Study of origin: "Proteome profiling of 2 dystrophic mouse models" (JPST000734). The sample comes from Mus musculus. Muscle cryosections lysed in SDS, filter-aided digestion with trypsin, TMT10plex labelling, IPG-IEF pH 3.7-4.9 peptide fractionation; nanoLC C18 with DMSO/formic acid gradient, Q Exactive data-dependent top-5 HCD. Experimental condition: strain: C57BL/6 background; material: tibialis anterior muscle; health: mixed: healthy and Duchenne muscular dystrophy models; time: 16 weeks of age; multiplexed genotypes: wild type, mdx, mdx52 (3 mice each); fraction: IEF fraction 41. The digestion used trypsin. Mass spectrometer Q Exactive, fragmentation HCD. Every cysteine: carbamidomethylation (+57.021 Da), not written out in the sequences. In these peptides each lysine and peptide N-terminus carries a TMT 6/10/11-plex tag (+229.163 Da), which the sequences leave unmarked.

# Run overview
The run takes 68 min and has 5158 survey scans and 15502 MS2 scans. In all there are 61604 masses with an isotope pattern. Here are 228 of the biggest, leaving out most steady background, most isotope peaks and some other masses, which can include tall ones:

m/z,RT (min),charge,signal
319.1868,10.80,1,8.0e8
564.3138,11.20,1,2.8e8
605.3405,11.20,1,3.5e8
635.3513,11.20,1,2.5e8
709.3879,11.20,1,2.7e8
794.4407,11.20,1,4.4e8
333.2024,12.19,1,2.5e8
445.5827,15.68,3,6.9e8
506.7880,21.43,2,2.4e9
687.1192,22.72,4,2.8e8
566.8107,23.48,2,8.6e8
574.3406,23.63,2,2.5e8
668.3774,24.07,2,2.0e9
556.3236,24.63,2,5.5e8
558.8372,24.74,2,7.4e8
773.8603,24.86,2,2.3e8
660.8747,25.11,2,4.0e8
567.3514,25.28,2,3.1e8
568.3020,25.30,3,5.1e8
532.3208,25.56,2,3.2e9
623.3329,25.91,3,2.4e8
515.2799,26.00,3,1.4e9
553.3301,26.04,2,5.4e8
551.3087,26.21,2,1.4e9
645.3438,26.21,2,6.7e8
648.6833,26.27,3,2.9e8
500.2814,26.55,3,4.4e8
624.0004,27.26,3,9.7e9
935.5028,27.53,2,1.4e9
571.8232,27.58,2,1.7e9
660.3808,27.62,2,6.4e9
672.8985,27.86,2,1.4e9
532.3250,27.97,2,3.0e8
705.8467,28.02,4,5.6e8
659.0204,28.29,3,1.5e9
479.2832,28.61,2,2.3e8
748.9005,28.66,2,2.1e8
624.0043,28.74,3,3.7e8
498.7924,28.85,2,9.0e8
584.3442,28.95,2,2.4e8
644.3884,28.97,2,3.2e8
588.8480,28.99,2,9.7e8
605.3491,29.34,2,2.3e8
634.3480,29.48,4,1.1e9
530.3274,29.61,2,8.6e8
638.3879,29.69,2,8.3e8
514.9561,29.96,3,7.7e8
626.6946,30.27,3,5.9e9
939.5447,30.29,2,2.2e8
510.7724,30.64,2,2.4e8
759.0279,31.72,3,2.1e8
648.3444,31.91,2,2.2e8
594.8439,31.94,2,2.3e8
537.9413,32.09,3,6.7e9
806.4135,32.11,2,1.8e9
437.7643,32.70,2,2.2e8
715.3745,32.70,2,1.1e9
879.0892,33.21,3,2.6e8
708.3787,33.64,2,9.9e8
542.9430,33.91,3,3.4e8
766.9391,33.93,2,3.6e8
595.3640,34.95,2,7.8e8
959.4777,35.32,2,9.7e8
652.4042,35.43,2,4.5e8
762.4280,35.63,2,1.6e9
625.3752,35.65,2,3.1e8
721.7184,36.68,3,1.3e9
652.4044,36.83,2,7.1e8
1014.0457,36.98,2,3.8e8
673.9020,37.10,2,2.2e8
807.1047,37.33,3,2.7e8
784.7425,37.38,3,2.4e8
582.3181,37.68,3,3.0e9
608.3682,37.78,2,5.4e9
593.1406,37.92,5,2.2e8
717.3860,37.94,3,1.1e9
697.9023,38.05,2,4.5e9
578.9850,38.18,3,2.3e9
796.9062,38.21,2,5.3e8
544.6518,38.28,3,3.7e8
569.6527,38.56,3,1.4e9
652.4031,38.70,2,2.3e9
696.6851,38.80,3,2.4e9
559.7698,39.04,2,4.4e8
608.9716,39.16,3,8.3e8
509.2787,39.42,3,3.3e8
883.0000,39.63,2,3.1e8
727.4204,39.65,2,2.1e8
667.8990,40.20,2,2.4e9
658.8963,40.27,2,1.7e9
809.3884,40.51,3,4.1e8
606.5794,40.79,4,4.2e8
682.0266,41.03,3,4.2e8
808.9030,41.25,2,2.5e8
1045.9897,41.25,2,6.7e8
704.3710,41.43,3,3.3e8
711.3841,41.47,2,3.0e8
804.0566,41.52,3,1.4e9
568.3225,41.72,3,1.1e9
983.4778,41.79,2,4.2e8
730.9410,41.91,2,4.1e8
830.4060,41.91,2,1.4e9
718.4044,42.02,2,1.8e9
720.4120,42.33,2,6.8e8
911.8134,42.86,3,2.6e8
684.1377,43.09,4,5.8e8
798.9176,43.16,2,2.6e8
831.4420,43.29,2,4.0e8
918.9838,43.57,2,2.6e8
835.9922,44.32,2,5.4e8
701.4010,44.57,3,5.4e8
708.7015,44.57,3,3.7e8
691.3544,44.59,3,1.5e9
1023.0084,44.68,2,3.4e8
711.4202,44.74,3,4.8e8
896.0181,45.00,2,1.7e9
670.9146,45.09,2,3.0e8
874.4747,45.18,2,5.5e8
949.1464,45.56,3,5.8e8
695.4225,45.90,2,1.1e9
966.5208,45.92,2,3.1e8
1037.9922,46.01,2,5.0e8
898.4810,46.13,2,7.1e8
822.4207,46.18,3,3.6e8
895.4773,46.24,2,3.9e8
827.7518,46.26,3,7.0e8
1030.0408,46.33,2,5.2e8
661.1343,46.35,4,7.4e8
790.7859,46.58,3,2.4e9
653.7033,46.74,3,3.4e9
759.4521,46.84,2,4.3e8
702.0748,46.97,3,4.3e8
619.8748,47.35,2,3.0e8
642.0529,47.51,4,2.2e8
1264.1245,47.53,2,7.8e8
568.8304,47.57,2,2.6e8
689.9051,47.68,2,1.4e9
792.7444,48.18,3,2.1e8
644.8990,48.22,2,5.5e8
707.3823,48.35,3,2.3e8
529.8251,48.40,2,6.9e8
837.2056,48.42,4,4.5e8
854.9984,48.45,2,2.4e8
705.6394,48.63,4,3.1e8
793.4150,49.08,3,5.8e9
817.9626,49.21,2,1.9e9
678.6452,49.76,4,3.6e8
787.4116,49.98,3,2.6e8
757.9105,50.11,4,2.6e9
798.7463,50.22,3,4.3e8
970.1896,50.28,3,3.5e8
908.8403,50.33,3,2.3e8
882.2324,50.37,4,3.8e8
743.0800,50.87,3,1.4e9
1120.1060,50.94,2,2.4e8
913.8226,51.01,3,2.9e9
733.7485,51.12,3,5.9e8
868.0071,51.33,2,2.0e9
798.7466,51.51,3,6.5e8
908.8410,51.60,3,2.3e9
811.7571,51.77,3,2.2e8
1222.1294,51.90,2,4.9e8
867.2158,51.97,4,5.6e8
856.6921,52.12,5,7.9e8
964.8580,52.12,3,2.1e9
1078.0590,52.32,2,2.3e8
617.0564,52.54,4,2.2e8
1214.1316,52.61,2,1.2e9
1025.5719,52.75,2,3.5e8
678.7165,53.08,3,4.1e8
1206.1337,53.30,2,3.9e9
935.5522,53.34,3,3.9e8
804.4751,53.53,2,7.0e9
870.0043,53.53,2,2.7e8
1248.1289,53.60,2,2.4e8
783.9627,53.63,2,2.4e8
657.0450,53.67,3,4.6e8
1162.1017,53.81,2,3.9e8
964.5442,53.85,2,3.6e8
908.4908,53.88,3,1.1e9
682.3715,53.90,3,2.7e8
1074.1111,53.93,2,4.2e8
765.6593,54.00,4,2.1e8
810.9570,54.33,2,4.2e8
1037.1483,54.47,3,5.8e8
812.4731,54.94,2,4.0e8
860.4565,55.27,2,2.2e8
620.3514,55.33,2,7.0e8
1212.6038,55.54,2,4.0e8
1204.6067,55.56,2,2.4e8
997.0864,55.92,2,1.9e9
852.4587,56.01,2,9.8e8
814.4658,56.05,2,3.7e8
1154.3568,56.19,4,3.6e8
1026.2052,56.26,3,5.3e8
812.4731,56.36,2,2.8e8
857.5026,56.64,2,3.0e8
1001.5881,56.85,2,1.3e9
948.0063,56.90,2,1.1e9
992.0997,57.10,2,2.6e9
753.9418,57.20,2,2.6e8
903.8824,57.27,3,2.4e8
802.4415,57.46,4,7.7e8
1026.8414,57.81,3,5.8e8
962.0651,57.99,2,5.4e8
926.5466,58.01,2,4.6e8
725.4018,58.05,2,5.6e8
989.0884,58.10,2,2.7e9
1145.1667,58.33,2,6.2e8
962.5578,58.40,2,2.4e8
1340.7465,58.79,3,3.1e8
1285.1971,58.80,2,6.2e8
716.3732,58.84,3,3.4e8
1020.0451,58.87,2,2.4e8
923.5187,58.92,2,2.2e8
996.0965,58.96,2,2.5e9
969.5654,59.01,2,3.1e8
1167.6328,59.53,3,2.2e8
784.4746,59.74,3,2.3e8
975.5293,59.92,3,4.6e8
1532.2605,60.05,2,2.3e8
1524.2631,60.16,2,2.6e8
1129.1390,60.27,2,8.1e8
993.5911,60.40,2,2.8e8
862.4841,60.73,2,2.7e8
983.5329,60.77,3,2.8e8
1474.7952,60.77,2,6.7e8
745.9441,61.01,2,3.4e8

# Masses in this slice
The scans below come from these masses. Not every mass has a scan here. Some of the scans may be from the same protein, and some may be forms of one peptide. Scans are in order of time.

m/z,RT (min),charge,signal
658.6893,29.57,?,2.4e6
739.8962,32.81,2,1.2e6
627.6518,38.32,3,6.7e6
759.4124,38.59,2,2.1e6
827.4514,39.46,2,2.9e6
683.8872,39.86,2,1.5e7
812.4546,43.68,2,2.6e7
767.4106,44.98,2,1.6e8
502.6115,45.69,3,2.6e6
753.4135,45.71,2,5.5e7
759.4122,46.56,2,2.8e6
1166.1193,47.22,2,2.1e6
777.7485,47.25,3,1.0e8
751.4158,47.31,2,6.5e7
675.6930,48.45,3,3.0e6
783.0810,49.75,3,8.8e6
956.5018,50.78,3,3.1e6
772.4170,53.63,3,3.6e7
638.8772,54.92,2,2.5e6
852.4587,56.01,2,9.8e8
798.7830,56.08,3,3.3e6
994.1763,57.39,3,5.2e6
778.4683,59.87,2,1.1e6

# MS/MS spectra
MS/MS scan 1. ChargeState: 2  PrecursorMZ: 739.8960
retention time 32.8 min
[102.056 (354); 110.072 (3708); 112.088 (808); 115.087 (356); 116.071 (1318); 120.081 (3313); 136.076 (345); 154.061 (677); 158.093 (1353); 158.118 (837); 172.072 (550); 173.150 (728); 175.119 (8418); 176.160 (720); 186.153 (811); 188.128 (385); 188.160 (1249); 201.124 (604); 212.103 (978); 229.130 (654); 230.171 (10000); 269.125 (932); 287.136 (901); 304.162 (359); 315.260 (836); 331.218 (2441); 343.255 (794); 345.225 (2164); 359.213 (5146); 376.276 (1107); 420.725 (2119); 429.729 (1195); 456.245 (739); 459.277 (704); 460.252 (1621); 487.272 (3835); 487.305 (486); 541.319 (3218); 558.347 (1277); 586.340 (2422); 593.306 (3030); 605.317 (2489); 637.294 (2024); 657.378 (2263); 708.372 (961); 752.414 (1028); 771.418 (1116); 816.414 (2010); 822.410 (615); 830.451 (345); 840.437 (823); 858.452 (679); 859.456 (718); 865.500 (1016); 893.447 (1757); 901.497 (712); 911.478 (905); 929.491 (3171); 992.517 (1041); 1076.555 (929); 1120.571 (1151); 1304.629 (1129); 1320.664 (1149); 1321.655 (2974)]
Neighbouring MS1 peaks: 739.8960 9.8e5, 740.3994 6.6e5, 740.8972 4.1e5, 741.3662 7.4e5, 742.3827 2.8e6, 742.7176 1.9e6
Peak identities: {"y1 +R": 175.119, "y2 +E": 304.162, "y6": 708.372, "y7 +N": 822.410, "y8 +A": 893.447, "y9 +V": 992.517, "y10 +Q": 1120.571, "b1 +E": 359.213, "b2 +Q": 487.272, "b3 +V": 586.340, "b4 +A": 657.378, "b5 +N": 771.418, "b6 +S": 858.452, "b7 +A": 929.491, "b8 +F": 1076.555, "y1-17": 158.093, "y2-17": 287.136, "b6-18": 840.437, "b7-18": 911.478, "a1": 331.218, "a2": 459.277, "a3": 558.347, "a7": 901.497, "Imm-E": 102.056, "Imm-R-17": 112.088, "Imm-F": 120.081, "whole tag": 230.171, "b6 isotope": 859.456}
Assignment: EQVANSAFVER - 0.99
Protein: Heat shock protein HSP 90-beta (Hsp90ab1, P11499)

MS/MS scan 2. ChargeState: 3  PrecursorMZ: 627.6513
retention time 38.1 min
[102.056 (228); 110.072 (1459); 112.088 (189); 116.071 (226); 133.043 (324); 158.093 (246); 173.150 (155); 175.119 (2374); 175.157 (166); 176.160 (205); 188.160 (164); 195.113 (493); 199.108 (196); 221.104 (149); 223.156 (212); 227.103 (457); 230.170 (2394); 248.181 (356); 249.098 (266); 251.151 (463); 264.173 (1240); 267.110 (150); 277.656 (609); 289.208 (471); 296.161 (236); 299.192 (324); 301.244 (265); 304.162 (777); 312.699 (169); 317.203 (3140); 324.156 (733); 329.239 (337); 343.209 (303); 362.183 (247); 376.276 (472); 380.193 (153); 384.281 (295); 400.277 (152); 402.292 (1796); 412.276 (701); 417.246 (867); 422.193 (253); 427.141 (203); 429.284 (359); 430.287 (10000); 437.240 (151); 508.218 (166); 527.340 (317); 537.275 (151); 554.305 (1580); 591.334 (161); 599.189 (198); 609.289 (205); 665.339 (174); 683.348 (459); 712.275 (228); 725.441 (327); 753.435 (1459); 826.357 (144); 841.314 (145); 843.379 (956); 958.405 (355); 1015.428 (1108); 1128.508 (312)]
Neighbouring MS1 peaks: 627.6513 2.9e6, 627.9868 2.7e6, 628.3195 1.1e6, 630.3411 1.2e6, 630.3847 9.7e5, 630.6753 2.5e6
Peak identities: {"y1 +R": 175.119, "y2 +E": 304.162, "y3 +L": 417.246, "y4 +H": 554.305, "y4^2+": 277.656, "y5 +E": 683.348, "y6 +C": 843.379, "y6^2+": 422.193, "y7 +D": 958.405, "y8 +G": 1015.428, "y8^2+": 508.218, "y9 +L": 1128.508, "b1 +S": 317.203, "b2 +I": 430.287, "b3 +P": 527.340, "b5 +PE": 753.435, "y1-17": 158.093, "y4-17": 537.275, "y5-18": 665.339, "y6-17": 826.357, "b2-18": 412.276, "a1": 289.208, "a2": 402.292, "a5": 725.441, "internal PP": 195.113, "internal PE-28": 199.108, "internal HL-28": 223.156, "internal PE": 227.103, "internal EH-18": 249.098, "internal HL": 251.151, "internal EH": 267.110, "internal PPE": 324.156, "internal EHL-18": 362.183, "internal EHL": 380.193, "internal CEH": 427.141, "internal IPPE": 437.240, "internal PPELGD": 609.289, "Imm-E": 102.056, "Imm-H": 110.072, "Imm-R-17": 112.088, "Imm-C(cam)": 133.043, "whole tag": 230.170}
Assignment: SIPPELGDCEHLER - 0.99
Protein: Leucine-rich repeat-containing protein 2 (Lrrc2, Q8VDB8)

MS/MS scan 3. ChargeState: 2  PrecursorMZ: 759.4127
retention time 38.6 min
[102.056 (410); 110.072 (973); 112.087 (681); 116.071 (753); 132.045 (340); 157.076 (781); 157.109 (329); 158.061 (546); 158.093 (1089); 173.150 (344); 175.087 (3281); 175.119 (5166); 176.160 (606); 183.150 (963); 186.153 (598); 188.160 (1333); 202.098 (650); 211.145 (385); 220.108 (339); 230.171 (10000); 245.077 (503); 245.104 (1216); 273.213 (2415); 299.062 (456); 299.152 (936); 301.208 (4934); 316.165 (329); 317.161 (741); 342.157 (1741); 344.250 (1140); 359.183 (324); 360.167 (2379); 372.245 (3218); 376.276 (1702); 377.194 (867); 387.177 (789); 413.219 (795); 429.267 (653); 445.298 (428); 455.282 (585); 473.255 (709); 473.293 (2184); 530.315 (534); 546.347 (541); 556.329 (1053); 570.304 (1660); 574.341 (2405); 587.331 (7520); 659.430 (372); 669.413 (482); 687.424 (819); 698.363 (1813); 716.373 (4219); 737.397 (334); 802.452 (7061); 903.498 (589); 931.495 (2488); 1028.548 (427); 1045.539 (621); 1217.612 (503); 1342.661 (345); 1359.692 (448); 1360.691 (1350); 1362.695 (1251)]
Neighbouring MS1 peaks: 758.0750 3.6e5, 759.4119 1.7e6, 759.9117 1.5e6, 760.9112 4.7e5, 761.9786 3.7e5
Peak identities: {"y1 +R": 175.119, "y2 +W(ox)": 377.194, "y4 +PI": 587.331, "y5 +E": 716.373, "y8 +TLD": 1045.539, "y10 +AT": 1217.612, "b1 +A": 301.208, "b2 +A": 372.245, "b3 +T": 473.293, "b4 +T": 574.341, "b5 +L": 687.424, "b6 +D": 802.452, "b7 +E": 931.495, "b8 +P": 1028.548, "y1-18": 157.109, "y1-17": 158.093, "y2-18": 359.183, "y2-17": 360.167, "y3-17": 473.255, "y4-17": 570.304, "y5-18": 698.363, "b3-18": 455.282, "b4-18": 556.329, "b5-18": 669.413, "a1": 273.213, "a2": 344.250, "a3": 445.298, "a4": 546.347, "a5": 659.430, "a7": 903.498, "internal PI-28": 183.150, "internal PI": 211.145, "internal DE": 245.077, "internal IW(ox)": 316.165, "internal PIW(ox)": 413.219, "Imm-E": 102.056, "Imm-R-17": 112.087, "whole tag": 230.171}
Assignment: AATTLDEPIW(ox)R - 0.90
Protein: Synaptopodin 2-like protein (Synpo2l, Q8BWB1)

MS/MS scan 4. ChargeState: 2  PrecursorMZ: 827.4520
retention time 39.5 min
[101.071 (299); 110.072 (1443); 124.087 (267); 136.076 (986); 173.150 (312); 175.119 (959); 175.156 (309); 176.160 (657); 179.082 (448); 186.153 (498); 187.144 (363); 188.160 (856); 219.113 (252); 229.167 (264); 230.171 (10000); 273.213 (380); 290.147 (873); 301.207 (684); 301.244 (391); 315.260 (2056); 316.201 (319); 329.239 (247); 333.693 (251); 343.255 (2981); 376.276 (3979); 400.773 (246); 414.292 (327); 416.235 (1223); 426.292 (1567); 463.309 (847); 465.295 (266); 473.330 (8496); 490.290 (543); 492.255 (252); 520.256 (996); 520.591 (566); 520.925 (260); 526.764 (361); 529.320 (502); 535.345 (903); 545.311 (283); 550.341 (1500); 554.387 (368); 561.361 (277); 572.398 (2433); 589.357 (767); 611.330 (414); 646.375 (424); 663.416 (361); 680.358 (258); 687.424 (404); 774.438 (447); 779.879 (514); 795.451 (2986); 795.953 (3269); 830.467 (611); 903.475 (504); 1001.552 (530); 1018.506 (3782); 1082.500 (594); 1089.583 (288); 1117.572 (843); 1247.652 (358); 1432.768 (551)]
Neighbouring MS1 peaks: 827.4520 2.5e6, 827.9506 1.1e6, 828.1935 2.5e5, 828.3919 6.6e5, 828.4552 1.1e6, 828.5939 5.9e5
Peak identities: {"y1 +K": 376.276, "y2 +P": 473.330, "y3 +V": 572.398, "y4 +D": 687.424, "y7 +GQE": 1001.552, "b1 +L": 343.255, "b2 +M(ox)": 490.290, "b7": 1082.500, "y3-18": 554.387, "y9-64": 1247.652, "b2-64": 426.292, "b3-64": 589.357, "b4-64": 646.375, "b5-64": 774.438, "b6-64": 903.475, "b7-64": 1018.506, "b8-64": 1117.572, "a1": 315.260, "parent-64^2+": 795.451, "Imm-Q": 101.071, "Imm-Y": 136.076, "whole tag": 230.171, "parent-64^2+ isotope": 795.953}
Assignment: LM(ox)YGQEDVPK - 0.99
Protein: Large ribosomal subunit protein mL45 (Mrpl45, Q9D0Q7)

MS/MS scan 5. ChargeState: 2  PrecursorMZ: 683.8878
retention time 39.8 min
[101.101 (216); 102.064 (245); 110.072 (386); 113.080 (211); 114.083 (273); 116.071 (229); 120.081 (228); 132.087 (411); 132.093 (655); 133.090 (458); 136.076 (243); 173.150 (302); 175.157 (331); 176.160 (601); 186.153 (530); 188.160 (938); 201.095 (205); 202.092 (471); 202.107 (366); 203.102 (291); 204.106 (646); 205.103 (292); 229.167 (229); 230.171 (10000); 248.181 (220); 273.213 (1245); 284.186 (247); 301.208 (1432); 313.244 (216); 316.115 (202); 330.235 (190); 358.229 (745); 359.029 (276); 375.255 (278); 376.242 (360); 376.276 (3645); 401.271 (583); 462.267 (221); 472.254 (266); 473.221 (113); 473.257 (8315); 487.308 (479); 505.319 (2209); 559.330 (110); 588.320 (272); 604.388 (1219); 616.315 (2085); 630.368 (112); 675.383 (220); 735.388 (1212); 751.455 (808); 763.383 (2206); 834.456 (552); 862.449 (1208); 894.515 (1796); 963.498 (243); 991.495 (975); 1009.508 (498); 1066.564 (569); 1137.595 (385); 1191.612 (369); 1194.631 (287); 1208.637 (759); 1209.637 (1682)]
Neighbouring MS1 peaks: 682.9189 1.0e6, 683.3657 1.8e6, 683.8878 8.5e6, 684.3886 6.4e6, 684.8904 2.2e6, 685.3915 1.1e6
Peak identities: {"y1 +K": 376.276, "y2 +E": 505.319, "y3 +V": 604.388, "y4 +F": 751.455, "y5 +E(me)": 894.515, "y7 +GD": 1066.564, "b1 +A": 301.208, "b2 +G": 358.229, "b3 +D": 473.257, "b4 +E(me)": 616.315, "b5 +F": 763.383, "b6 +V": 862.449, "b7 +E": 991.495, "y2-18": 487.308, "a1": 273.213, "a2": 330.235, "a4": 588.320, "a5": 735.388, "a6": 834.456, "a7": 963.498, "internal GDE(me)": 316.115, "Imm-F": 120.081, "whole tag": 230.171}
Assignment: AGDE(me)FVEK - 0.90
Protein: Hydroxyacyl-coenzyme A dehydrogenase, mitochondrial (Hadh, Q61425)

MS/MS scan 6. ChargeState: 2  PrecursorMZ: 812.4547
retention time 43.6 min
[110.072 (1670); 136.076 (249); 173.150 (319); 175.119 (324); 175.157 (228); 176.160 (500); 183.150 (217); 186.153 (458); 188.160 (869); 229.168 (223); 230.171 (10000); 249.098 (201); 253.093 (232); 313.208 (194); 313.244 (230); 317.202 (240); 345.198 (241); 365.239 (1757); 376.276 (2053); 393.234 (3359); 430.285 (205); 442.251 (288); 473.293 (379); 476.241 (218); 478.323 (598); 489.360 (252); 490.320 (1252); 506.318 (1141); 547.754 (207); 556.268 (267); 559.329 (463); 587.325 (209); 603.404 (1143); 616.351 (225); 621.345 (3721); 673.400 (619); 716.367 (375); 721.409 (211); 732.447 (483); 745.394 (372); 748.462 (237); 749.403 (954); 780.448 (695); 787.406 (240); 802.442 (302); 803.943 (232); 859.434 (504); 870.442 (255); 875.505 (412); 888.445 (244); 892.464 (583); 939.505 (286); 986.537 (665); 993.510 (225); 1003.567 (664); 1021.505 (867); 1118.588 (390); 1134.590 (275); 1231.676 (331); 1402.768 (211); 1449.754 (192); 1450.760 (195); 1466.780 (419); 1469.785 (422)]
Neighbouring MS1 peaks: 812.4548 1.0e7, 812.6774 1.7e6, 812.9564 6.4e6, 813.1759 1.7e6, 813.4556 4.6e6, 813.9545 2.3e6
Peak identities: {"y1 +K": 376.276, "y2 +N": 490.320, "y3 +L": 603.404, "y4 +E": 732.447, "y5 +E(me)": 875.505, "y6 +Q": 1003.567, "y7 +D": 1118.588, "y8 +I": 1231.676, "b1 +Y": 393.234, "b2 +I": 506.318, "b3 +D": 621.345, "b4 +Q": 749.403, "b5 +E(me)": 892.464, "b6 +E": 1021.505, "b7 +L": 1134.590, "y2-17": 473.293, "y6-17": 986.537, "a1": 365.239, "a2": 478.323, "a4": 721.409, "a6": 993.510, "parent-17^2+": 803.943, "Imm-Y": 136.076, "whole tag": 230.171}
Assignment: YIDQE(me)ELNK - 0.90
Protein: Heat shock protein HSP 90-beta (Hsp90ab1, P11499) (or a close relative)

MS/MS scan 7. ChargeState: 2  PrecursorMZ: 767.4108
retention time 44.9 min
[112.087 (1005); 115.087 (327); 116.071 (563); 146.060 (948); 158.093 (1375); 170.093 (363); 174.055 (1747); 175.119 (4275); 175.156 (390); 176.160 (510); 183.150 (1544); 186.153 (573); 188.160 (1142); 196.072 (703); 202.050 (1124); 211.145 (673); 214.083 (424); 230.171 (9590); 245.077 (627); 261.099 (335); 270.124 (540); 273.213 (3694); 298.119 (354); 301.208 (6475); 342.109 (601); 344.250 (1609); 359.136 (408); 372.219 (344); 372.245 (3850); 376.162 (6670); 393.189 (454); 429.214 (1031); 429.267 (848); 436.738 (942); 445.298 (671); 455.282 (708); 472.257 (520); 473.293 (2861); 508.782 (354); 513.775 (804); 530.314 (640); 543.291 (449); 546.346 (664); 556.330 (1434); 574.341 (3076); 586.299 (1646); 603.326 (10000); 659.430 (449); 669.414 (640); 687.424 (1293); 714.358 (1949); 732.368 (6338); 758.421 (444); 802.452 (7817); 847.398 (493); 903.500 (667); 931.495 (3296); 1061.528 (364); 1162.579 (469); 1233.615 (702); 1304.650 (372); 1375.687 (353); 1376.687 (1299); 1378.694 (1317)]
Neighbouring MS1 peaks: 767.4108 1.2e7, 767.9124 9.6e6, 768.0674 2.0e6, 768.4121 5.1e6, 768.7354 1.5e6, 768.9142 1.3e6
Against scan 3, the neutral mass is about 16.00 Da heavier. The peaks in common include scan 3's b1, b2, b3, b4, b5, b6, b7 and y1. Shifted by that mass: that scan's y2 to 393.189, y4 to 603.326, y5 to 732.368, y8 to 1061.528, y10 to 1233.615.
Peak identities: {"y1 +R": 175.119, "y2 +W(diox)": 393.189, "y4 +PI": 603.326, "y5 +E": 732.368, "y6 +D": 847.398, "y8 +TL": 1061.528, "y9 +T": 1162.579, "y10 +A": 1233.615, "b1 +A": 301.208, "b2 +A": 372.245, "b3 +T": 473.293, "b4 +T": 574.341, "b5 +L": 687.424, "b6 +D": 802.452, "b7 +E": 931.495, "y1-17": 158.093, "y2-17": 376.162, "y4-17": 586.299, "y5-18": 714.358, "b3-18": 455.282, "b4-18": 556.330, "b5-18": 669.414, "a1": 273.213, "a2": 344.250, "a3": 445.298, "a4": 546.346, "a5": 659.430, "a7": 903.500, "internal PI-28": 183.150, "internal PI": 211.145, "internal DE": 245.077, "internal PIW(diox)": 429.214, "Imm-R-17": 112.087, "whole tag": 230.171}
Assignment: AATTLDEPIW(diox)R - 0.90
Protein: Synaptopodin 2-like protein (Synpo2l, Q8BWB1)

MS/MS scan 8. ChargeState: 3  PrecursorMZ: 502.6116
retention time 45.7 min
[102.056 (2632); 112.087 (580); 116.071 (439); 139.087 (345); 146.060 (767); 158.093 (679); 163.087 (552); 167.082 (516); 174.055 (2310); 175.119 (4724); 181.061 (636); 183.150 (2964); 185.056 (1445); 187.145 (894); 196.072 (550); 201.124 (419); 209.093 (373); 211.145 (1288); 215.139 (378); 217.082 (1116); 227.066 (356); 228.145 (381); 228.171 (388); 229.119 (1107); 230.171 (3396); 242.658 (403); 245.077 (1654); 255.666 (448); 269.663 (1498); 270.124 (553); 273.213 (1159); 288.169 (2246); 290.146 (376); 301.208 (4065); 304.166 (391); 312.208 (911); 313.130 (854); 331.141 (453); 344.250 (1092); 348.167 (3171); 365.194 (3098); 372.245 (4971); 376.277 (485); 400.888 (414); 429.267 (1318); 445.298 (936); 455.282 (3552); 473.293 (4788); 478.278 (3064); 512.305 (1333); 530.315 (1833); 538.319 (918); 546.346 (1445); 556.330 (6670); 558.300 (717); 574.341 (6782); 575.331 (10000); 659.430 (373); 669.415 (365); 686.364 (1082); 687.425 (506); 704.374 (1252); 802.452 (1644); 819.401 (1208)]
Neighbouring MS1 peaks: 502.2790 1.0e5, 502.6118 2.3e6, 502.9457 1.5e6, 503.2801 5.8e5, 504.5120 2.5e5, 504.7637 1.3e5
Compared with scan 3, this peptide measures about 12.00 Da lighter. Shared peaks include that scan's b1, b2, b3, b4, b5, b6 and y1. Moved by the same mass: scan 3's y2 to 365.194, y4 to 575.331, y5 to 704.374.
Peak identities: {"y1 +R": 175.119, "y2 +W(kyn)": 365.194, "y3 +I": 478.278, "y4 +P": 575.331, "y4^2+": 288.169, "y5 +E": 704.374, "y6 +D": 819.401, "b1 +A": 301.208, "b2 +A": 372.245, "b3 +T": 473.293, "b4 +T": 574.341, "b5 +L": 687.425, "b6 +D": 802.452, "y1-17": 158.093, "y2-17": 348.167, "y4-17": 558.300, "y5-18": 686.364, "b3-18": 455.282, "b4-18": 556.330, "b5-18": 669.415, "a1": 273.213, "a2": 344.250, "a3": 445.298, "a4": 546.346, "a5": 659.430, "internal PI-28": 183.150, "internal TL-28": 187.145, "internal LD-28": 201.124, "internal PI": 211.145, "internal TL": 215.139, "internal DE-28": 217.082, "internal DE-18": 227.066, "internal LD": 229.119, "internal DE": 245.077, "internal IW(kyn)": 304.166, "Imm-E": 102.056, "Imm-R-17": 112.087, "whole tag": 230.171}
Assignment: AATTLDEPIW(kyn)R - 0.90
Protein: Synaptopodin 2-like protein (Synpo2l, Q8BWB1)

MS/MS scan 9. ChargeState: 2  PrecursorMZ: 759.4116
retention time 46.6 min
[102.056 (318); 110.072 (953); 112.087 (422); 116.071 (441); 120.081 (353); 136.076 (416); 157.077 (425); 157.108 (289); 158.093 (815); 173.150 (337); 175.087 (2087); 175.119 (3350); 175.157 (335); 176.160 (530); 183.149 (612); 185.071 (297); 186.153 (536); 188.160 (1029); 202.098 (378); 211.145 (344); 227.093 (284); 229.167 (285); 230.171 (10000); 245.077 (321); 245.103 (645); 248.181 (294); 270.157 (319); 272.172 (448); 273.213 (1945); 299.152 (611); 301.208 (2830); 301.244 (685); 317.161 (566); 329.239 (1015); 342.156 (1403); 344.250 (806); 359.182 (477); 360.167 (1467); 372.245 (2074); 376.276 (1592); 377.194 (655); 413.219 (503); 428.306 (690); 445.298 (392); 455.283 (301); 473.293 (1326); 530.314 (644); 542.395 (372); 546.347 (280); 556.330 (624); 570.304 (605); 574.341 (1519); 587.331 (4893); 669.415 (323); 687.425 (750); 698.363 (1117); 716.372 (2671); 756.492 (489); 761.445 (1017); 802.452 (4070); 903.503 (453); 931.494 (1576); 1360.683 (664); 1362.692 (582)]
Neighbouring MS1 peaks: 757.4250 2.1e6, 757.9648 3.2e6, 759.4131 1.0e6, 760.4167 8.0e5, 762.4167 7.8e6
Same precursor as scan 3, but 8 min later. Shared peaks include that scan's b4, b5, b6, b7, y1, y2, y4 and y5.
Peak identities: {"y1 +R": 175.119, "y2 +W(ox)": 377.194, "y4 +PI": 587.331, "y5 +E": 716.372, "b1 +A": 301.208, "b2 +A": 372.245, "b3 +T": 473.293, "b4 +T": 574.341, "b5 +L": 687.425, "b6 +D": 802.452, "b7 +E": 931.494, "y1-18": 157.108, "y1-17": 158.093, "y2-18": 359.182, "y2-17": 360.167, "y4-17": 570.304, "y5-18": 698.363, "b3-18": 455.283, "b4-18": 556.330, "b5-18": 669.415, "a1": 273.213, "a2": 344.250, "a3": 445.298, "a4": 546.347, "a7": 903.503, "internal PI-28": 183.149, "internal PI": 211.145, "internal DE": 245.077, "internal PIW(ox)": 413.219, "Imm-E": 102.056, "Imm-R-17": 112.087, "whole tag": 230.171}
Assignment: AATTLDEPIW(ox)R - 0.75; anything else - 0.25
Protein: Synaptopodin 2-like protein (Synpo2l, Q8BWB1), if the peptide is right

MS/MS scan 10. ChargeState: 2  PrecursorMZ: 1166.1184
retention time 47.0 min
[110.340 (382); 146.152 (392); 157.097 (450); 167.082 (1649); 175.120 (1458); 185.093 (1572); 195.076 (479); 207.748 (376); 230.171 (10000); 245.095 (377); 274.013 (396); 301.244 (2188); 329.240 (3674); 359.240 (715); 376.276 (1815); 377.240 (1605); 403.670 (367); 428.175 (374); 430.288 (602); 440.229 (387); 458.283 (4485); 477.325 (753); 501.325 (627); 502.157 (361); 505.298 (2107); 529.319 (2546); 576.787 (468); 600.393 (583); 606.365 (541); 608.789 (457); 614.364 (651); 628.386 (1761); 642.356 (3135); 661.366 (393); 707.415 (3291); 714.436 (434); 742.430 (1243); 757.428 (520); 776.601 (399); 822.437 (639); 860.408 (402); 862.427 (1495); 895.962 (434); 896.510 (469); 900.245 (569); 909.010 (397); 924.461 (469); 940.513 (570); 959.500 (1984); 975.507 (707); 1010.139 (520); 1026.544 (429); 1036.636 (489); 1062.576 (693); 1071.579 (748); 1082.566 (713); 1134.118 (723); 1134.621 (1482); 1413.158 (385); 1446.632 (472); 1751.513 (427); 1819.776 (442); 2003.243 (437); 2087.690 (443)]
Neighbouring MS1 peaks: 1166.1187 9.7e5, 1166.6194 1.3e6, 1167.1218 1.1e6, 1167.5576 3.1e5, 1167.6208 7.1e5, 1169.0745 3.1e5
Peak identities: {"y1 +K": 376.276, "y2 +T": 477.325, "y3 +E": 606.365, "y4 +T": 707.415, "y5 +D": 822.437, "y6 +H": 959.500, "b1 +V": 329.240, "b2 +E": 458.283, "b3 +A": 529.319, "b4 +V": 628.386, "b5 +N": 742.430, "b7-64": 896.510, "b9-64": 1082.566, "a1": 301.244, "a2": 430.288, "a3": 501.325, "a4": 600.393, "a5": 714.436, "parent-64^2+": 1134.118, "whole tag": 230.171, "parent-64^2+ isotope": 1134.621}
Assignment: VEAVNM(ox)AEGIIHDTETK - 0.99
Protein: Stress-70 protein, mitochondrial (Hspa9, P38647)

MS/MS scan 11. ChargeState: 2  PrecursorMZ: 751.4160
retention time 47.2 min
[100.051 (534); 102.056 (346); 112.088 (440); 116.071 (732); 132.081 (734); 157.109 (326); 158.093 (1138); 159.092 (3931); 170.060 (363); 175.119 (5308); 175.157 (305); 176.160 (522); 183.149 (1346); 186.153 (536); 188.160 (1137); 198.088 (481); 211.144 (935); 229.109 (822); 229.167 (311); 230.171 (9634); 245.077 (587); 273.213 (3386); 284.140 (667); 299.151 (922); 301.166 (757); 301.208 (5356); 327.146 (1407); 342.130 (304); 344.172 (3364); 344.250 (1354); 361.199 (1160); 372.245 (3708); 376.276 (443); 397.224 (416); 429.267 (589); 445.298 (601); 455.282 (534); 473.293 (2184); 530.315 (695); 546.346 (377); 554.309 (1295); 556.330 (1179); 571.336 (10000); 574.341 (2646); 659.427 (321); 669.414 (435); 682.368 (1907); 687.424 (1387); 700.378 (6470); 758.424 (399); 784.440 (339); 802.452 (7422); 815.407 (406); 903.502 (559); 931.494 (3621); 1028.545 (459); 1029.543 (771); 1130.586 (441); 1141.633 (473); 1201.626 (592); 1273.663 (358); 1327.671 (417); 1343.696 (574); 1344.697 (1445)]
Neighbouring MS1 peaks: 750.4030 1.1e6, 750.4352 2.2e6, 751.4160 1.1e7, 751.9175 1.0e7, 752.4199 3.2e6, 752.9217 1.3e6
Against scan 8, this peptide measures about 4.00 Da lighter. Recurring here: that scan's b1, b2, b3, b4, b5, b6 and y1. Shifted by that mass: scan 8's y2 to 361.199, y4 to 571.336, y5 to 700.378, y6 to 815.407.
Peak identities: {"y1 +R": 175.119, "y2 +W": 361.199, "y4 +PI": 571.336, "y5 +E": 700.378, "y6 +D": 815.407, "y8 +TL": 1029.543, "y9 +T": 1130.586, "y10 +A": 1201.626, "b1 +A": 301.208, "b2 +A": 372.245, "b3 +T": 473.293, "b4 +T": 574.341, "b5 +L": 687.424, "b6 +D": 802.452, "b7 +E": 931.494, "b8 +P": 1028.545, "b9 +I": 1141.633, "y1-18": 157.109, "y1-17": 158.093, "y2-17": 344.172, "y4-17": 554.309, "y5-18": 682.368, "b3-18": 455.282, "b4-18": 556.330, "b5-18": 669.414, "b6-18": 784.440, "a1": 273.213, "a2": 344.250, "a3": 445.298, "a4": 546.346, "a5": 659.427, "a7": 903.502, "internal PI-28": 183.149, "internal PI": 211.144, "internal DE": 245.077, "internal DEP": 342.130, "internal PIW": 397.224, "Imm-E": 102.056, "Imm-R-17": 112.088, "Imm-W": 159.092, "whole tag": 230.171}
Assignment: AATTLDEPIWR - 0.99
Protein: Synaptopodin 2-like protein (Synpo2l, Q8BWB1)

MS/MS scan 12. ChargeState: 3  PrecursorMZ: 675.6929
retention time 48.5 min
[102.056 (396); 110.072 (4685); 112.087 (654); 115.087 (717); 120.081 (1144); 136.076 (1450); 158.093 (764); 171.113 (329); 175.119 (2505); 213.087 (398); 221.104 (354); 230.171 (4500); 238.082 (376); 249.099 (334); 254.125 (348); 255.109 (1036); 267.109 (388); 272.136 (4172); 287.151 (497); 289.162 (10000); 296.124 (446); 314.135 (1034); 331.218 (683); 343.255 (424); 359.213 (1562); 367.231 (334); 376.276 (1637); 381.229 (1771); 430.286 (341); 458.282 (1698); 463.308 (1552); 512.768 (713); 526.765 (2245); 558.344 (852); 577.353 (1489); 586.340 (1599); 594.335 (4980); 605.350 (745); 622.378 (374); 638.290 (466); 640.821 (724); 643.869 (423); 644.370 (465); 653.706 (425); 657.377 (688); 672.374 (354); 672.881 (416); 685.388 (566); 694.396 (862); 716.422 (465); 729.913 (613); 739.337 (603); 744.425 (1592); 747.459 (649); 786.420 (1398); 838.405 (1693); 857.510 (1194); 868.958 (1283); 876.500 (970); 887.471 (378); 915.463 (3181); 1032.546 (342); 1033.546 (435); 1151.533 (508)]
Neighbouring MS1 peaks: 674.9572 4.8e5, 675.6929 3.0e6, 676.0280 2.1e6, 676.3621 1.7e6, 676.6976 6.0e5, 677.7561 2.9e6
Peak identities: {"y1 +R": 175.119, "y2 +N": 289.162, "y5 +AYD": 638.290, "y6 +T": 739.337, "y7 +V": 838.405, "y10 +PTD": 1151.533, "b1 +E": 359.213, "b2 +V": 458.282, "b3 +F": 605.350, "b4^2+ +R": 381.229, "b8^2+": 594.335, "b9^2+ +V": 643.869, "b10^2+ +T": 694.396, "b11^2+ +A": 729.913, "b13^2+ +YD": 868.958, "y1-17": 158.093, "y2-17": 272.136, "b4-17": 744.425, "b5-17": 857.510, "b10-18^2+": 685.388, "a1": 331.218, "a2": 430.286, "a3": 577.353, "internal PTD-18": 296.124, "internal PTD": 314.135, "Imm-E": 102.056, "Imm-R-17": 112.087, "Imm-F": 120.081, "Imm-Y": 136.076, "whole tag": 230.171, "b9^2+ isotope": 644.370}
Assignment: EVFRLPTDVTAYDNR - 0.99
Protein: NudC domain-containing protein 1 (Nudcd1, Q6PIP5)

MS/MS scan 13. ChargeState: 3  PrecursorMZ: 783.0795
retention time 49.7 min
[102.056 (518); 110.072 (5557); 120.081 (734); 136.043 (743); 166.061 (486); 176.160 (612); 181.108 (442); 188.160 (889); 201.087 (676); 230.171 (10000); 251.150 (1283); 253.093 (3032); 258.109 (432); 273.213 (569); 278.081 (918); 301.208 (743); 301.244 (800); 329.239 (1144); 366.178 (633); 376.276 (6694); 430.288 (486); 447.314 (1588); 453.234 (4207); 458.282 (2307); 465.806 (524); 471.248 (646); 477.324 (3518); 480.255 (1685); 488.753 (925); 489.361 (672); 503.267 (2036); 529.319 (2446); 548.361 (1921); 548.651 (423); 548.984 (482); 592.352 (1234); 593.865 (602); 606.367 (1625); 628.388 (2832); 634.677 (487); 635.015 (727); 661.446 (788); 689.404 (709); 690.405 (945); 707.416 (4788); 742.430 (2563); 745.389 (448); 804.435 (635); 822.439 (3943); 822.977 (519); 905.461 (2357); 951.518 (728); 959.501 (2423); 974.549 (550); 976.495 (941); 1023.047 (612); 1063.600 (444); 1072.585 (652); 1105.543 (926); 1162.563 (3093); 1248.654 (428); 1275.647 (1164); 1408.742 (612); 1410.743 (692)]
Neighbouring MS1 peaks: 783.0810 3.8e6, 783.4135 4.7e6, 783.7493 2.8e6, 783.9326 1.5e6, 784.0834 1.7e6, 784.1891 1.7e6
Against scan 10, the neutral mass is about 15.99 Da heavier. Recurring here: scan 10's b4, b5, y1, y2, y3, y4, y5 and y6.
Peak identities: {"y1 +K": 376.276, "y2 +T": 477.324, "y3 +E": 606.367, "y4 +T": 707.416, "y5 +D": 822.439, "y6 +H": 959.501, "y6^2+": 480.255, "y7 +I": 1072.585, "b1 +V": 329.239, "b2 +E": 458.282, "b3 +A": 529.319, "b4 +V": 628.388, "b5 +N": 742.430, "b6 +M(diox)": 905.461, "b7 +A": 976.495, "b8 +E": 1105.543, "b9 +G": 1162.563, "b10 +I": 1275.647, "y4-18": 689.404, "y5-18": 804.435, "y6-18^2+": 471.248, "a1": 301.244, "a2": 430.288, "internal EA": 201.087, "internal IH": 251.150, "internal HD": 253.093, "internal AEG": 258.109, "internal NM(diox)": 278.081, "internal IHD": 366.178, "Imm-E": 102.056, "Imm-H": 110.072, "whole tag": 230.171}
Assignment: VEAVNM(diox)AEGIIHDTETK - 0.90
Protein: Stress-70 protein, mitochondrial (Hspa9, P38647)

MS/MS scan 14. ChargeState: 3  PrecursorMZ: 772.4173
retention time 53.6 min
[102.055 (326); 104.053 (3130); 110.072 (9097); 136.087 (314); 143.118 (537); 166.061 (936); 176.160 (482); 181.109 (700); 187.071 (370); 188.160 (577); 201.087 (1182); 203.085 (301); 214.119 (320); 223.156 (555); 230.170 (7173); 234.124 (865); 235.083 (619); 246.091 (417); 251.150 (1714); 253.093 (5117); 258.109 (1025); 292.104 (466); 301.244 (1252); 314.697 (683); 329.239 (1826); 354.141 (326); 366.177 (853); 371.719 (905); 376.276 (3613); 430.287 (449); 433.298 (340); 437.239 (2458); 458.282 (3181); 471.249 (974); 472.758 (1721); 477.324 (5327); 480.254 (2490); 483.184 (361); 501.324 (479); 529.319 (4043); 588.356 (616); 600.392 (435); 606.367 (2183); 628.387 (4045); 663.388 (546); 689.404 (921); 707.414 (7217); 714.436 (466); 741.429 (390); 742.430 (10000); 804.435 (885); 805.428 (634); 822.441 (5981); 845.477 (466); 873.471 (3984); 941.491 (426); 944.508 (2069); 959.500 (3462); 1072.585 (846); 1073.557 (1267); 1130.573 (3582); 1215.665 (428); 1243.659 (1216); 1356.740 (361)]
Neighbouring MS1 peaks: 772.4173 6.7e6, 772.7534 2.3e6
Compared with scan 10, this peptide measures about 15.99 Da lighter. Shared peaks include scan 10's b4, b5, y1, y2, y3, y4, y5 and y6.
Peak identities: {"y1 +K": 376.276, "y2 +T": 477.324, "y3 +E": 606.367, "y4 +T": 707.414, "y5 +D": 822.441, "y6 +H": 959.500, "y6^2+": 480.254, "y7 +I": 1072.585, "b1 +V": 329.239, "b2 +E": 458.282, "b3 +A": 529.319, "b4 +V": 628.387, "b5 +N": 742.430, "b6 +M": 873.471, "b7 +A": 944.508, "b8 +E": 1073.557, "b9 +G": 1130.573, "b10 +I": 1243.659, "b11 +I": 1356.740, "y3-18": 588.356, "y4-18": 689.404, "y5-18": 804.435, "y6-18": 941.491, "y6-18^2+": 471.249, "a1": 301.244, "a2": 430.287, "a3": 501.324, "a4": 600.392, "a5": 714.436, "a6": 845.477, "a10": 1215.665, "internal EG": 187.071, "internal EA": 201.087, "internal MA": 203.085, "internal VN": 214.119, "internal IH-28": 223.156, "internal NM": 246.091, "internal IH": 251.150, "internal HD": 253.093, "internal AEG": 258.109, "internal HDT": 354.141, "internal IHD": 366.177, "internal HDTE": 483.184, "Imm-E": 102.055, "Imm-M": 104.053, "Imm-H": 110.072, "whole tag": 230.170}
Assignment: VEAVNMAEGIIHDTETK - 0.99
Protein: Stress-70 protein, mitochondrial (Hspa9, P38647)

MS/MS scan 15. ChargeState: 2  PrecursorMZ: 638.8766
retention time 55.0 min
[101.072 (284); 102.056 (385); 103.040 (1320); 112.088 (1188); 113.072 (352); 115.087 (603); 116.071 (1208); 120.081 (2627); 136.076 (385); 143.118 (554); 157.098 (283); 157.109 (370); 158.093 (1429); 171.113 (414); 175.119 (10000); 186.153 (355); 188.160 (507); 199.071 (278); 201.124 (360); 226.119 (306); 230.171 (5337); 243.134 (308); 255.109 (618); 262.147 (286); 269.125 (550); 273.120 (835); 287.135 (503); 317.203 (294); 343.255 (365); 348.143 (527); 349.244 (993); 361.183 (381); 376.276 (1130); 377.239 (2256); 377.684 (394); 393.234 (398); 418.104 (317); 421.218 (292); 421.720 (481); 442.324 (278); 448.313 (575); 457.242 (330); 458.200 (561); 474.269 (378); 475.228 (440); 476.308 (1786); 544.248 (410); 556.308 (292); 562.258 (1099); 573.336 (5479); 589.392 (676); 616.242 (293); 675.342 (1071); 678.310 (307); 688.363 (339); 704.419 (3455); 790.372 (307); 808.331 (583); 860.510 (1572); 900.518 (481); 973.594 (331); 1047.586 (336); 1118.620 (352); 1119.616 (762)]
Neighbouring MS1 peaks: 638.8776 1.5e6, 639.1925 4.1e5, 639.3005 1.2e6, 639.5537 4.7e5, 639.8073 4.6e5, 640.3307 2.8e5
Peak identities: {"y1 +R": 175.119, "y4 +GLE": 474.269, "y5 +V": 573.336, "y6 +D": 688.363, "y8 +VI": 900.518, "b1 +F": 377.239, "b2 +V": 476.308, "b3 +I": 589.392, "b4 +D": 704.419, "b6 +VG": 860.510, "b7 +L": 973.594, "y1-18": 157.109, "y1-17": 158.093, "y2-17": 287.135, "y4-17": 457.242, "y5-17": 556.308, "a1": 349.244, "a2": 448.313, "internal GL-28": 143.118, "internal VG": 157.098, "internal GL": 171.113, "internal LE": 243.134, "Imm-E": 102.056, "Imm-R-17": 112.088, "Imm-F": 120.081, "whole tag": 230.171}
Assignment: FVIDVGLER - 0.99
Protein: Putative pre-mRNA-splicing factor ATP-dependent RNA helicase DHX32 (Dhx32, Q8BZS9)

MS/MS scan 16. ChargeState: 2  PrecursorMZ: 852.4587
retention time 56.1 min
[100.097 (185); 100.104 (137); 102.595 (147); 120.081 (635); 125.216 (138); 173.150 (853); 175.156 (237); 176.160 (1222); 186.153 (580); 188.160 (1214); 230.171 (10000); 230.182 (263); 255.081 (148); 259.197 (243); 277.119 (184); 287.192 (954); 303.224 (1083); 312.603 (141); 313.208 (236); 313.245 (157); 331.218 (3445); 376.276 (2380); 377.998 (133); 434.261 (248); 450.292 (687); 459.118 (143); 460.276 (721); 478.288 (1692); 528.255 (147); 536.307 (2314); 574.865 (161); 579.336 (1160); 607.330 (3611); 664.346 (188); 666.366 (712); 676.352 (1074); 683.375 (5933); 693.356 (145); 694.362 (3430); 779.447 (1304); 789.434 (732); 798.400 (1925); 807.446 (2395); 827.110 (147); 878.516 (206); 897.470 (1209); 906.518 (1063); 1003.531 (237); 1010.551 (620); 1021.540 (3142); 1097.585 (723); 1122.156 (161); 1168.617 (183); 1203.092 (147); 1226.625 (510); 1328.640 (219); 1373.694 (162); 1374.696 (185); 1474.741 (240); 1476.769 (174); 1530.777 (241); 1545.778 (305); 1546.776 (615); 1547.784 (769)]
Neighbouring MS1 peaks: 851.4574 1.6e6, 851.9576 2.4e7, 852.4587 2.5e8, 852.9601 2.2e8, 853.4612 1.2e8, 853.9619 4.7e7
Peak identities: {"y1 +K": 376.276, "y2 +C": 536.307, "y3 +F": 683.375, "y4 +D": 798.400, "y5 +V": 897.470, "y6 +L": 1010.551, "y7 +S": 1097.585, "y8 +E": 1226.625, "y9 +F": 1373.694, "b1 +T": 331.218, "b2 +F": 478.288, "b3 +E": 607.330, "b4 +S": 694.362, "b5 +L": 807.446, "b6 +V": 906.518, "b7 +D": 1021.540, "b8 +F": 1168.617, "b9 +C": 1328.640, "b2-18": 460.276, "b4-18": 676.352, "b5-18": 789.434, "b7-18": 1003.531, "a1": 303.224, "a2": 450.292, "a3": 579.336, "a4": 666.366, "a5": 779.447, "a6": 878.516, "internal FE": 277.119, "Imm-F": 120.081, "whole tag": 230.171, "y9 isotope": 1374.696}
Assignment: TFESLVDFCK - 0.99
Protein: Hydroxyacyl-coenzyme A dehydrogenase, mitochondrial (Hadh, Q61425)

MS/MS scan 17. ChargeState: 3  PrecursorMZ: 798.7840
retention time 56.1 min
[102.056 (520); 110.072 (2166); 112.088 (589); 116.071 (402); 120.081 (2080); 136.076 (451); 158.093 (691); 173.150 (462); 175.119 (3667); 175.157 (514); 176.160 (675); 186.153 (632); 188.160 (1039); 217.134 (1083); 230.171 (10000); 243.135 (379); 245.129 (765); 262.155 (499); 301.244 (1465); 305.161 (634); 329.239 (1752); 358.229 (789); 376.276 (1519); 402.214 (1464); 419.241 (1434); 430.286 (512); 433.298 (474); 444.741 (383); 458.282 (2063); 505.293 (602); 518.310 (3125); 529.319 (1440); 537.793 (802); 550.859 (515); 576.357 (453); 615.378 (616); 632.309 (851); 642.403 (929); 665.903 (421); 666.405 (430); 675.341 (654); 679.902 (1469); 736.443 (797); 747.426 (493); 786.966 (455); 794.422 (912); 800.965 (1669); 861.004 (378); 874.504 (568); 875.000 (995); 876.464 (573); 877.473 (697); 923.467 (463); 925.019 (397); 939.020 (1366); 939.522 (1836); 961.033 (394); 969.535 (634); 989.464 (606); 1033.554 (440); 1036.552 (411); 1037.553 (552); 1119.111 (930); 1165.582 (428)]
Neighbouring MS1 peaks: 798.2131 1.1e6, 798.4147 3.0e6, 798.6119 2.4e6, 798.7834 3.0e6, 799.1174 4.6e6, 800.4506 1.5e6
Peak identities: {"y1 +R": 175.119, "y3 +PF": 419.241, "y4 +V": 518.310, "y6 +FE": 794.422, "y7 +E": 923.467, "y8 +L": 1036.552, "y9 +E": 1165.582, "y15^2+": 1033.554, "b1 +V": 329.239, "b2 +E": 458.282, "b3 +A": 529.319, "b4 +L": 642.403, "b6^2+ +TK": 550.859, "b7^2+ +E": 615.378, "b8^2+ +E": 679.902, "b9^2+ +L": 736.443, "b10^2+ +E": 800.965, "b11^2+ +F": 874.504, "b12^2+ +E": 939.020, "y1-17": 158.093, "y2-17": 305.161, "y3-17": 402.214, "a1": 301.244, "a2": 430.286, "internal PF-28": 217.134, "internal EL": 243.135, "internal PF": 245.129, "Imm-E": 102.056, "Imm-R-17": 112.088, "Imm-F": 120.081, "whole tag": 230.171, "b11^2+ isotope": 875.000, "b12^2+ isotope": 939.522}
Assignment: VEALTKEELEFEVPFR - 0.99
Protein: FACT complex subunit SPT16 (Supt16h, Q920B9)

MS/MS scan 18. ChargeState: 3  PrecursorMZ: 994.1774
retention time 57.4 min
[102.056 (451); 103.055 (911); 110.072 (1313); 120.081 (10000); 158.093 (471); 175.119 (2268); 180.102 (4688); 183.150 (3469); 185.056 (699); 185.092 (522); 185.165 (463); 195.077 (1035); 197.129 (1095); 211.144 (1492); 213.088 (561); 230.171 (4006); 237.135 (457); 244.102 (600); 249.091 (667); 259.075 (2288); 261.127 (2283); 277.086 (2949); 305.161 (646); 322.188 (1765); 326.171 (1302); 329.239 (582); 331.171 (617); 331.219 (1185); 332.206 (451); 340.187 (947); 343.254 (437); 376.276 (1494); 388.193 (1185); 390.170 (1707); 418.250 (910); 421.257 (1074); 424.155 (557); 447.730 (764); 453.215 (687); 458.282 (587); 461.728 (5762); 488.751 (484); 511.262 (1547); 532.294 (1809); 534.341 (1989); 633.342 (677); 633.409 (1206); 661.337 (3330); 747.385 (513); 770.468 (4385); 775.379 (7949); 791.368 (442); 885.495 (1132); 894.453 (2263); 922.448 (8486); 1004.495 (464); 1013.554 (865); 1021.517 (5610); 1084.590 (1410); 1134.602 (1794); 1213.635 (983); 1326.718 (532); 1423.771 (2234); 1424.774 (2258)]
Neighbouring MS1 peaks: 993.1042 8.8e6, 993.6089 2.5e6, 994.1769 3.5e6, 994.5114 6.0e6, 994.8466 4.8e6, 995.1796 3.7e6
Peak identities: {"y1 +R": 175.119, "y2 +F": 322.188, "y3 +V": 421.257, "y4 +L": 534.341, "y5 +V": 633.409, "y6 +H": 770.468, "y7 +D": 885.495, "y8 +Q": 1013.554, "y9 +A": 1084.590, "y10 +E": 1213.635, "y11 +I": 1326.718, "y12 +P": 1423.771, "b1 +T": 331.219, "b2 +S": 418.250, "b3 +N": 532.294, "b4 +E": 661.337, "b5 +N": 775.379, "b6 +F": 922.448, "b7 +V": 1021.517, "b8 +L": 1134.602, "y1-17": 158.093, "y2-17": 305.161, "b7-17": 1004.495, "a4": 633.342, "a5": 747.385, "a6": 894.453, "internal PI-28": 183.150, "internal PI": 211.144, "internal HV": 237.135, "internal M(ox)E-28": 249.091, "internal M(ox)E-18": 259.075, "internal LM(ox)": 261.127, "internal M(ox)E": 277.086, "internal PIE": 340.187, "internal LM(ox)E": 390.170, "internal M(ox)EF": 424.155, "Imm-E": 102.056, "Imm-H": 110.072, "Imm-F": 120.081, "whole tag": 230.171, "y12 isotope": 1424.774}
Assignment: TSNENFVLM(ox)EFPIEAQDHVLVFR - 0.99
Protein: Platelet endothelial cell adhesion molecule (Pecam1, Q08481)

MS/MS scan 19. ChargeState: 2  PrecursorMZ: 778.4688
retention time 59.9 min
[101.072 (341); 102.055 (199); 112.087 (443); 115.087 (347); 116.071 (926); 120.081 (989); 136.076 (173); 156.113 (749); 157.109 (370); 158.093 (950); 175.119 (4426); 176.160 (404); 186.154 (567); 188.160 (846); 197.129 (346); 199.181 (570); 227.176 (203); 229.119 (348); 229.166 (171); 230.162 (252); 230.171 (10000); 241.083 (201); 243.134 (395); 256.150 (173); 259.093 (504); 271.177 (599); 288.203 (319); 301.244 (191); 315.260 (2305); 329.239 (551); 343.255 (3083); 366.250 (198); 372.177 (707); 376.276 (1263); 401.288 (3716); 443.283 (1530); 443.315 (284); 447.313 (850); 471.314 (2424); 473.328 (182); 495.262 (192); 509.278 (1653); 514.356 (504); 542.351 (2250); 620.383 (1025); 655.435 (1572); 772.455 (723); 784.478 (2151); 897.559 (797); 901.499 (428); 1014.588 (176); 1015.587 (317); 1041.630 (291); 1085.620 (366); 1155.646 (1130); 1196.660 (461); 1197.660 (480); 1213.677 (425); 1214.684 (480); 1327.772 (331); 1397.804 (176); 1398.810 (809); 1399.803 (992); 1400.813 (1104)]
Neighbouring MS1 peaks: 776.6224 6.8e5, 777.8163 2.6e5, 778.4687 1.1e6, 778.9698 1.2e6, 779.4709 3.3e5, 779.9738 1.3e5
Peak identities: {"y1 +R": 175.119, "y2 +L": 288.203, "y3 +L": 401.288, "y6 +LE(me)D": 772.455, "y7 +E": 901.499, "y8 +I": 1014.588, "y9 +A": 1085.620, "y10 +Q": 1213.677, "b1 +I": 343.255, "b2 +Q": 471.314, "b3 +A": 542.351, "b4 +I": 655.435, "b5 +E": 784.478, "b6 +L": 897.559, "b8 +E(me)D": 1155.646, "y1-18": 157.109, "y1-17": 158.093, "y2-17": 271.177, "y10-17": 1196.660, "a1": 315.260, "a2": 443.315, "a3": 514.356, "internal LL-28": 199.181, "internal LL": 227.176, "internal DL": 229.119, "internal E(me)D-18": 241.083, "internal IE": 243.134, "internal E(me)D": 259.093, "internal LE(me)D": 372.177, "Imm-Q": 101.072, "Imm-E": 102.055, "Imm-R-17": 112.087, "whole tag": 230.171, "y10-17 isotope": 1197.660, "y10 isotope": 1214.684}
Assignment: IQAIELE(me)DLLR - 0.75; IQAIELED(me)LLR - 0.15
Protein: Biglycan (Bgn, P28653)

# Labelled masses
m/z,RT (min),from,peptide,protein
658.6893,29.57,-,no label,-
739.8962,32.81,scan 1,EQVANSAFVER,Hsp90ab1
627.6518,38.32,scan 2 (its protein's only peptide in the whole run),SIPPELGDCEHLER,Lrrc2 (rests on one peptide)
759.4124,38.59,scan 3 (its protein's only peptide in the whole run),AATTLDEPIW(ox)R,Synpo2l (rests on one peptide)
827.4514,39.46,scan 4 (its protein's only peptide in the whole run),LM(ox)YGQEDVPK,Mrpl45 (rests on one peptide)
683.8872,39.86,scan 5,AGDE(me)FVEK,Hadh
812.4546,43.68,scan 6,YIDQE(me)ELNK,Hsp90ab1 (or a close relative)
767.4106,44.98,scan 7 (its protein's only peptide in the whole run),AATTLDEPIW(diox)R,Synpo2l (rests on one peptide)
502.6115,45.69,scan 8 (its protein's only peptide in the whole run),AATTLDEPIW(kyn)R,Synpo2l (rests on one peptide)
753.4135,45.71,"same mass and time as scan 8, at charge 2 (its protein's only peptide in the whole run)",AATTLDEPIW(kyn)R,Synpo2l (rests on one peptide)
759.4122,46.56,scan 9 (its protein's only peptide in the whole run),AATTLDEPIW(ox)R (uncertain),"Synpo2l, if the peptide is right (rests on one peptide)"
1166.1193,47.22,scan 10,VEAVNM(ox)AEGIIHDTETK,Hspa9
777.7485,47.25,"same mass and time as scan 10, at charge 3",VEAVNM(ox)AEGIIHDTETK,Hspa9
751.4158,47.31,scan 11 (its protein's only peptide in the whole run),AATTLDEPIWR,Synpo2l (rests on one peptide)
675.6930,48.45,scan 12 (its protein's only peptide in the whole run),EVFRLPTDVTAYDNR,Nudcd1 (rests on one peptide)
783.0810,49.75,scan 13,VEAVNM(diox)AEGIIHDTETK,Hspa9
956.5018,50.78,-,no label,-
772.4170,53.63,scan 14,VEAVNMAEGIIHDTETK,Hspa9
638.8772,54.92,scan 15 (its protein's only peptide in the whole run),FVIDVGLER,Dhx32 (rests on one peptide)
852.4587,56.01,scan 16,TFESLVDFCK,Hadh
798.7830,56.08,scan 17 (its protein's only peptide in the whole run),VEALTKEELEFEVPFR,Supt16h (rests on one peptide)
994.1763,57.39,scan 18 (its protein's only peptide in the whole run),TSNENFVLM(ox)EFPIEAQDHVLVFR,Pecam1 (rests on one peptide)
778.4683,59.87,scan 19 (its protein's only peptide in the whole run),IQAIELE(me)DLLR (site uncertain),Bgn (rests on one peptide)

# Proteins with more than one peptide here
- Scans 1 and 6: 2 peptides of Heat shock protein HSP 90-beta (Hsp90ab1, P11499). These scans cover residues 276-284 and 492-502 of its 724 residues. 1 of the peptides could also come from a close relative.
- Scans 5 and 16: 2 peptides of Hydroxyacyl-coenzyme A dehydrogenase, mitochondrial (Hadh, Q61425). These scans cover residues 88-95 and 193-202 of its 314 residues.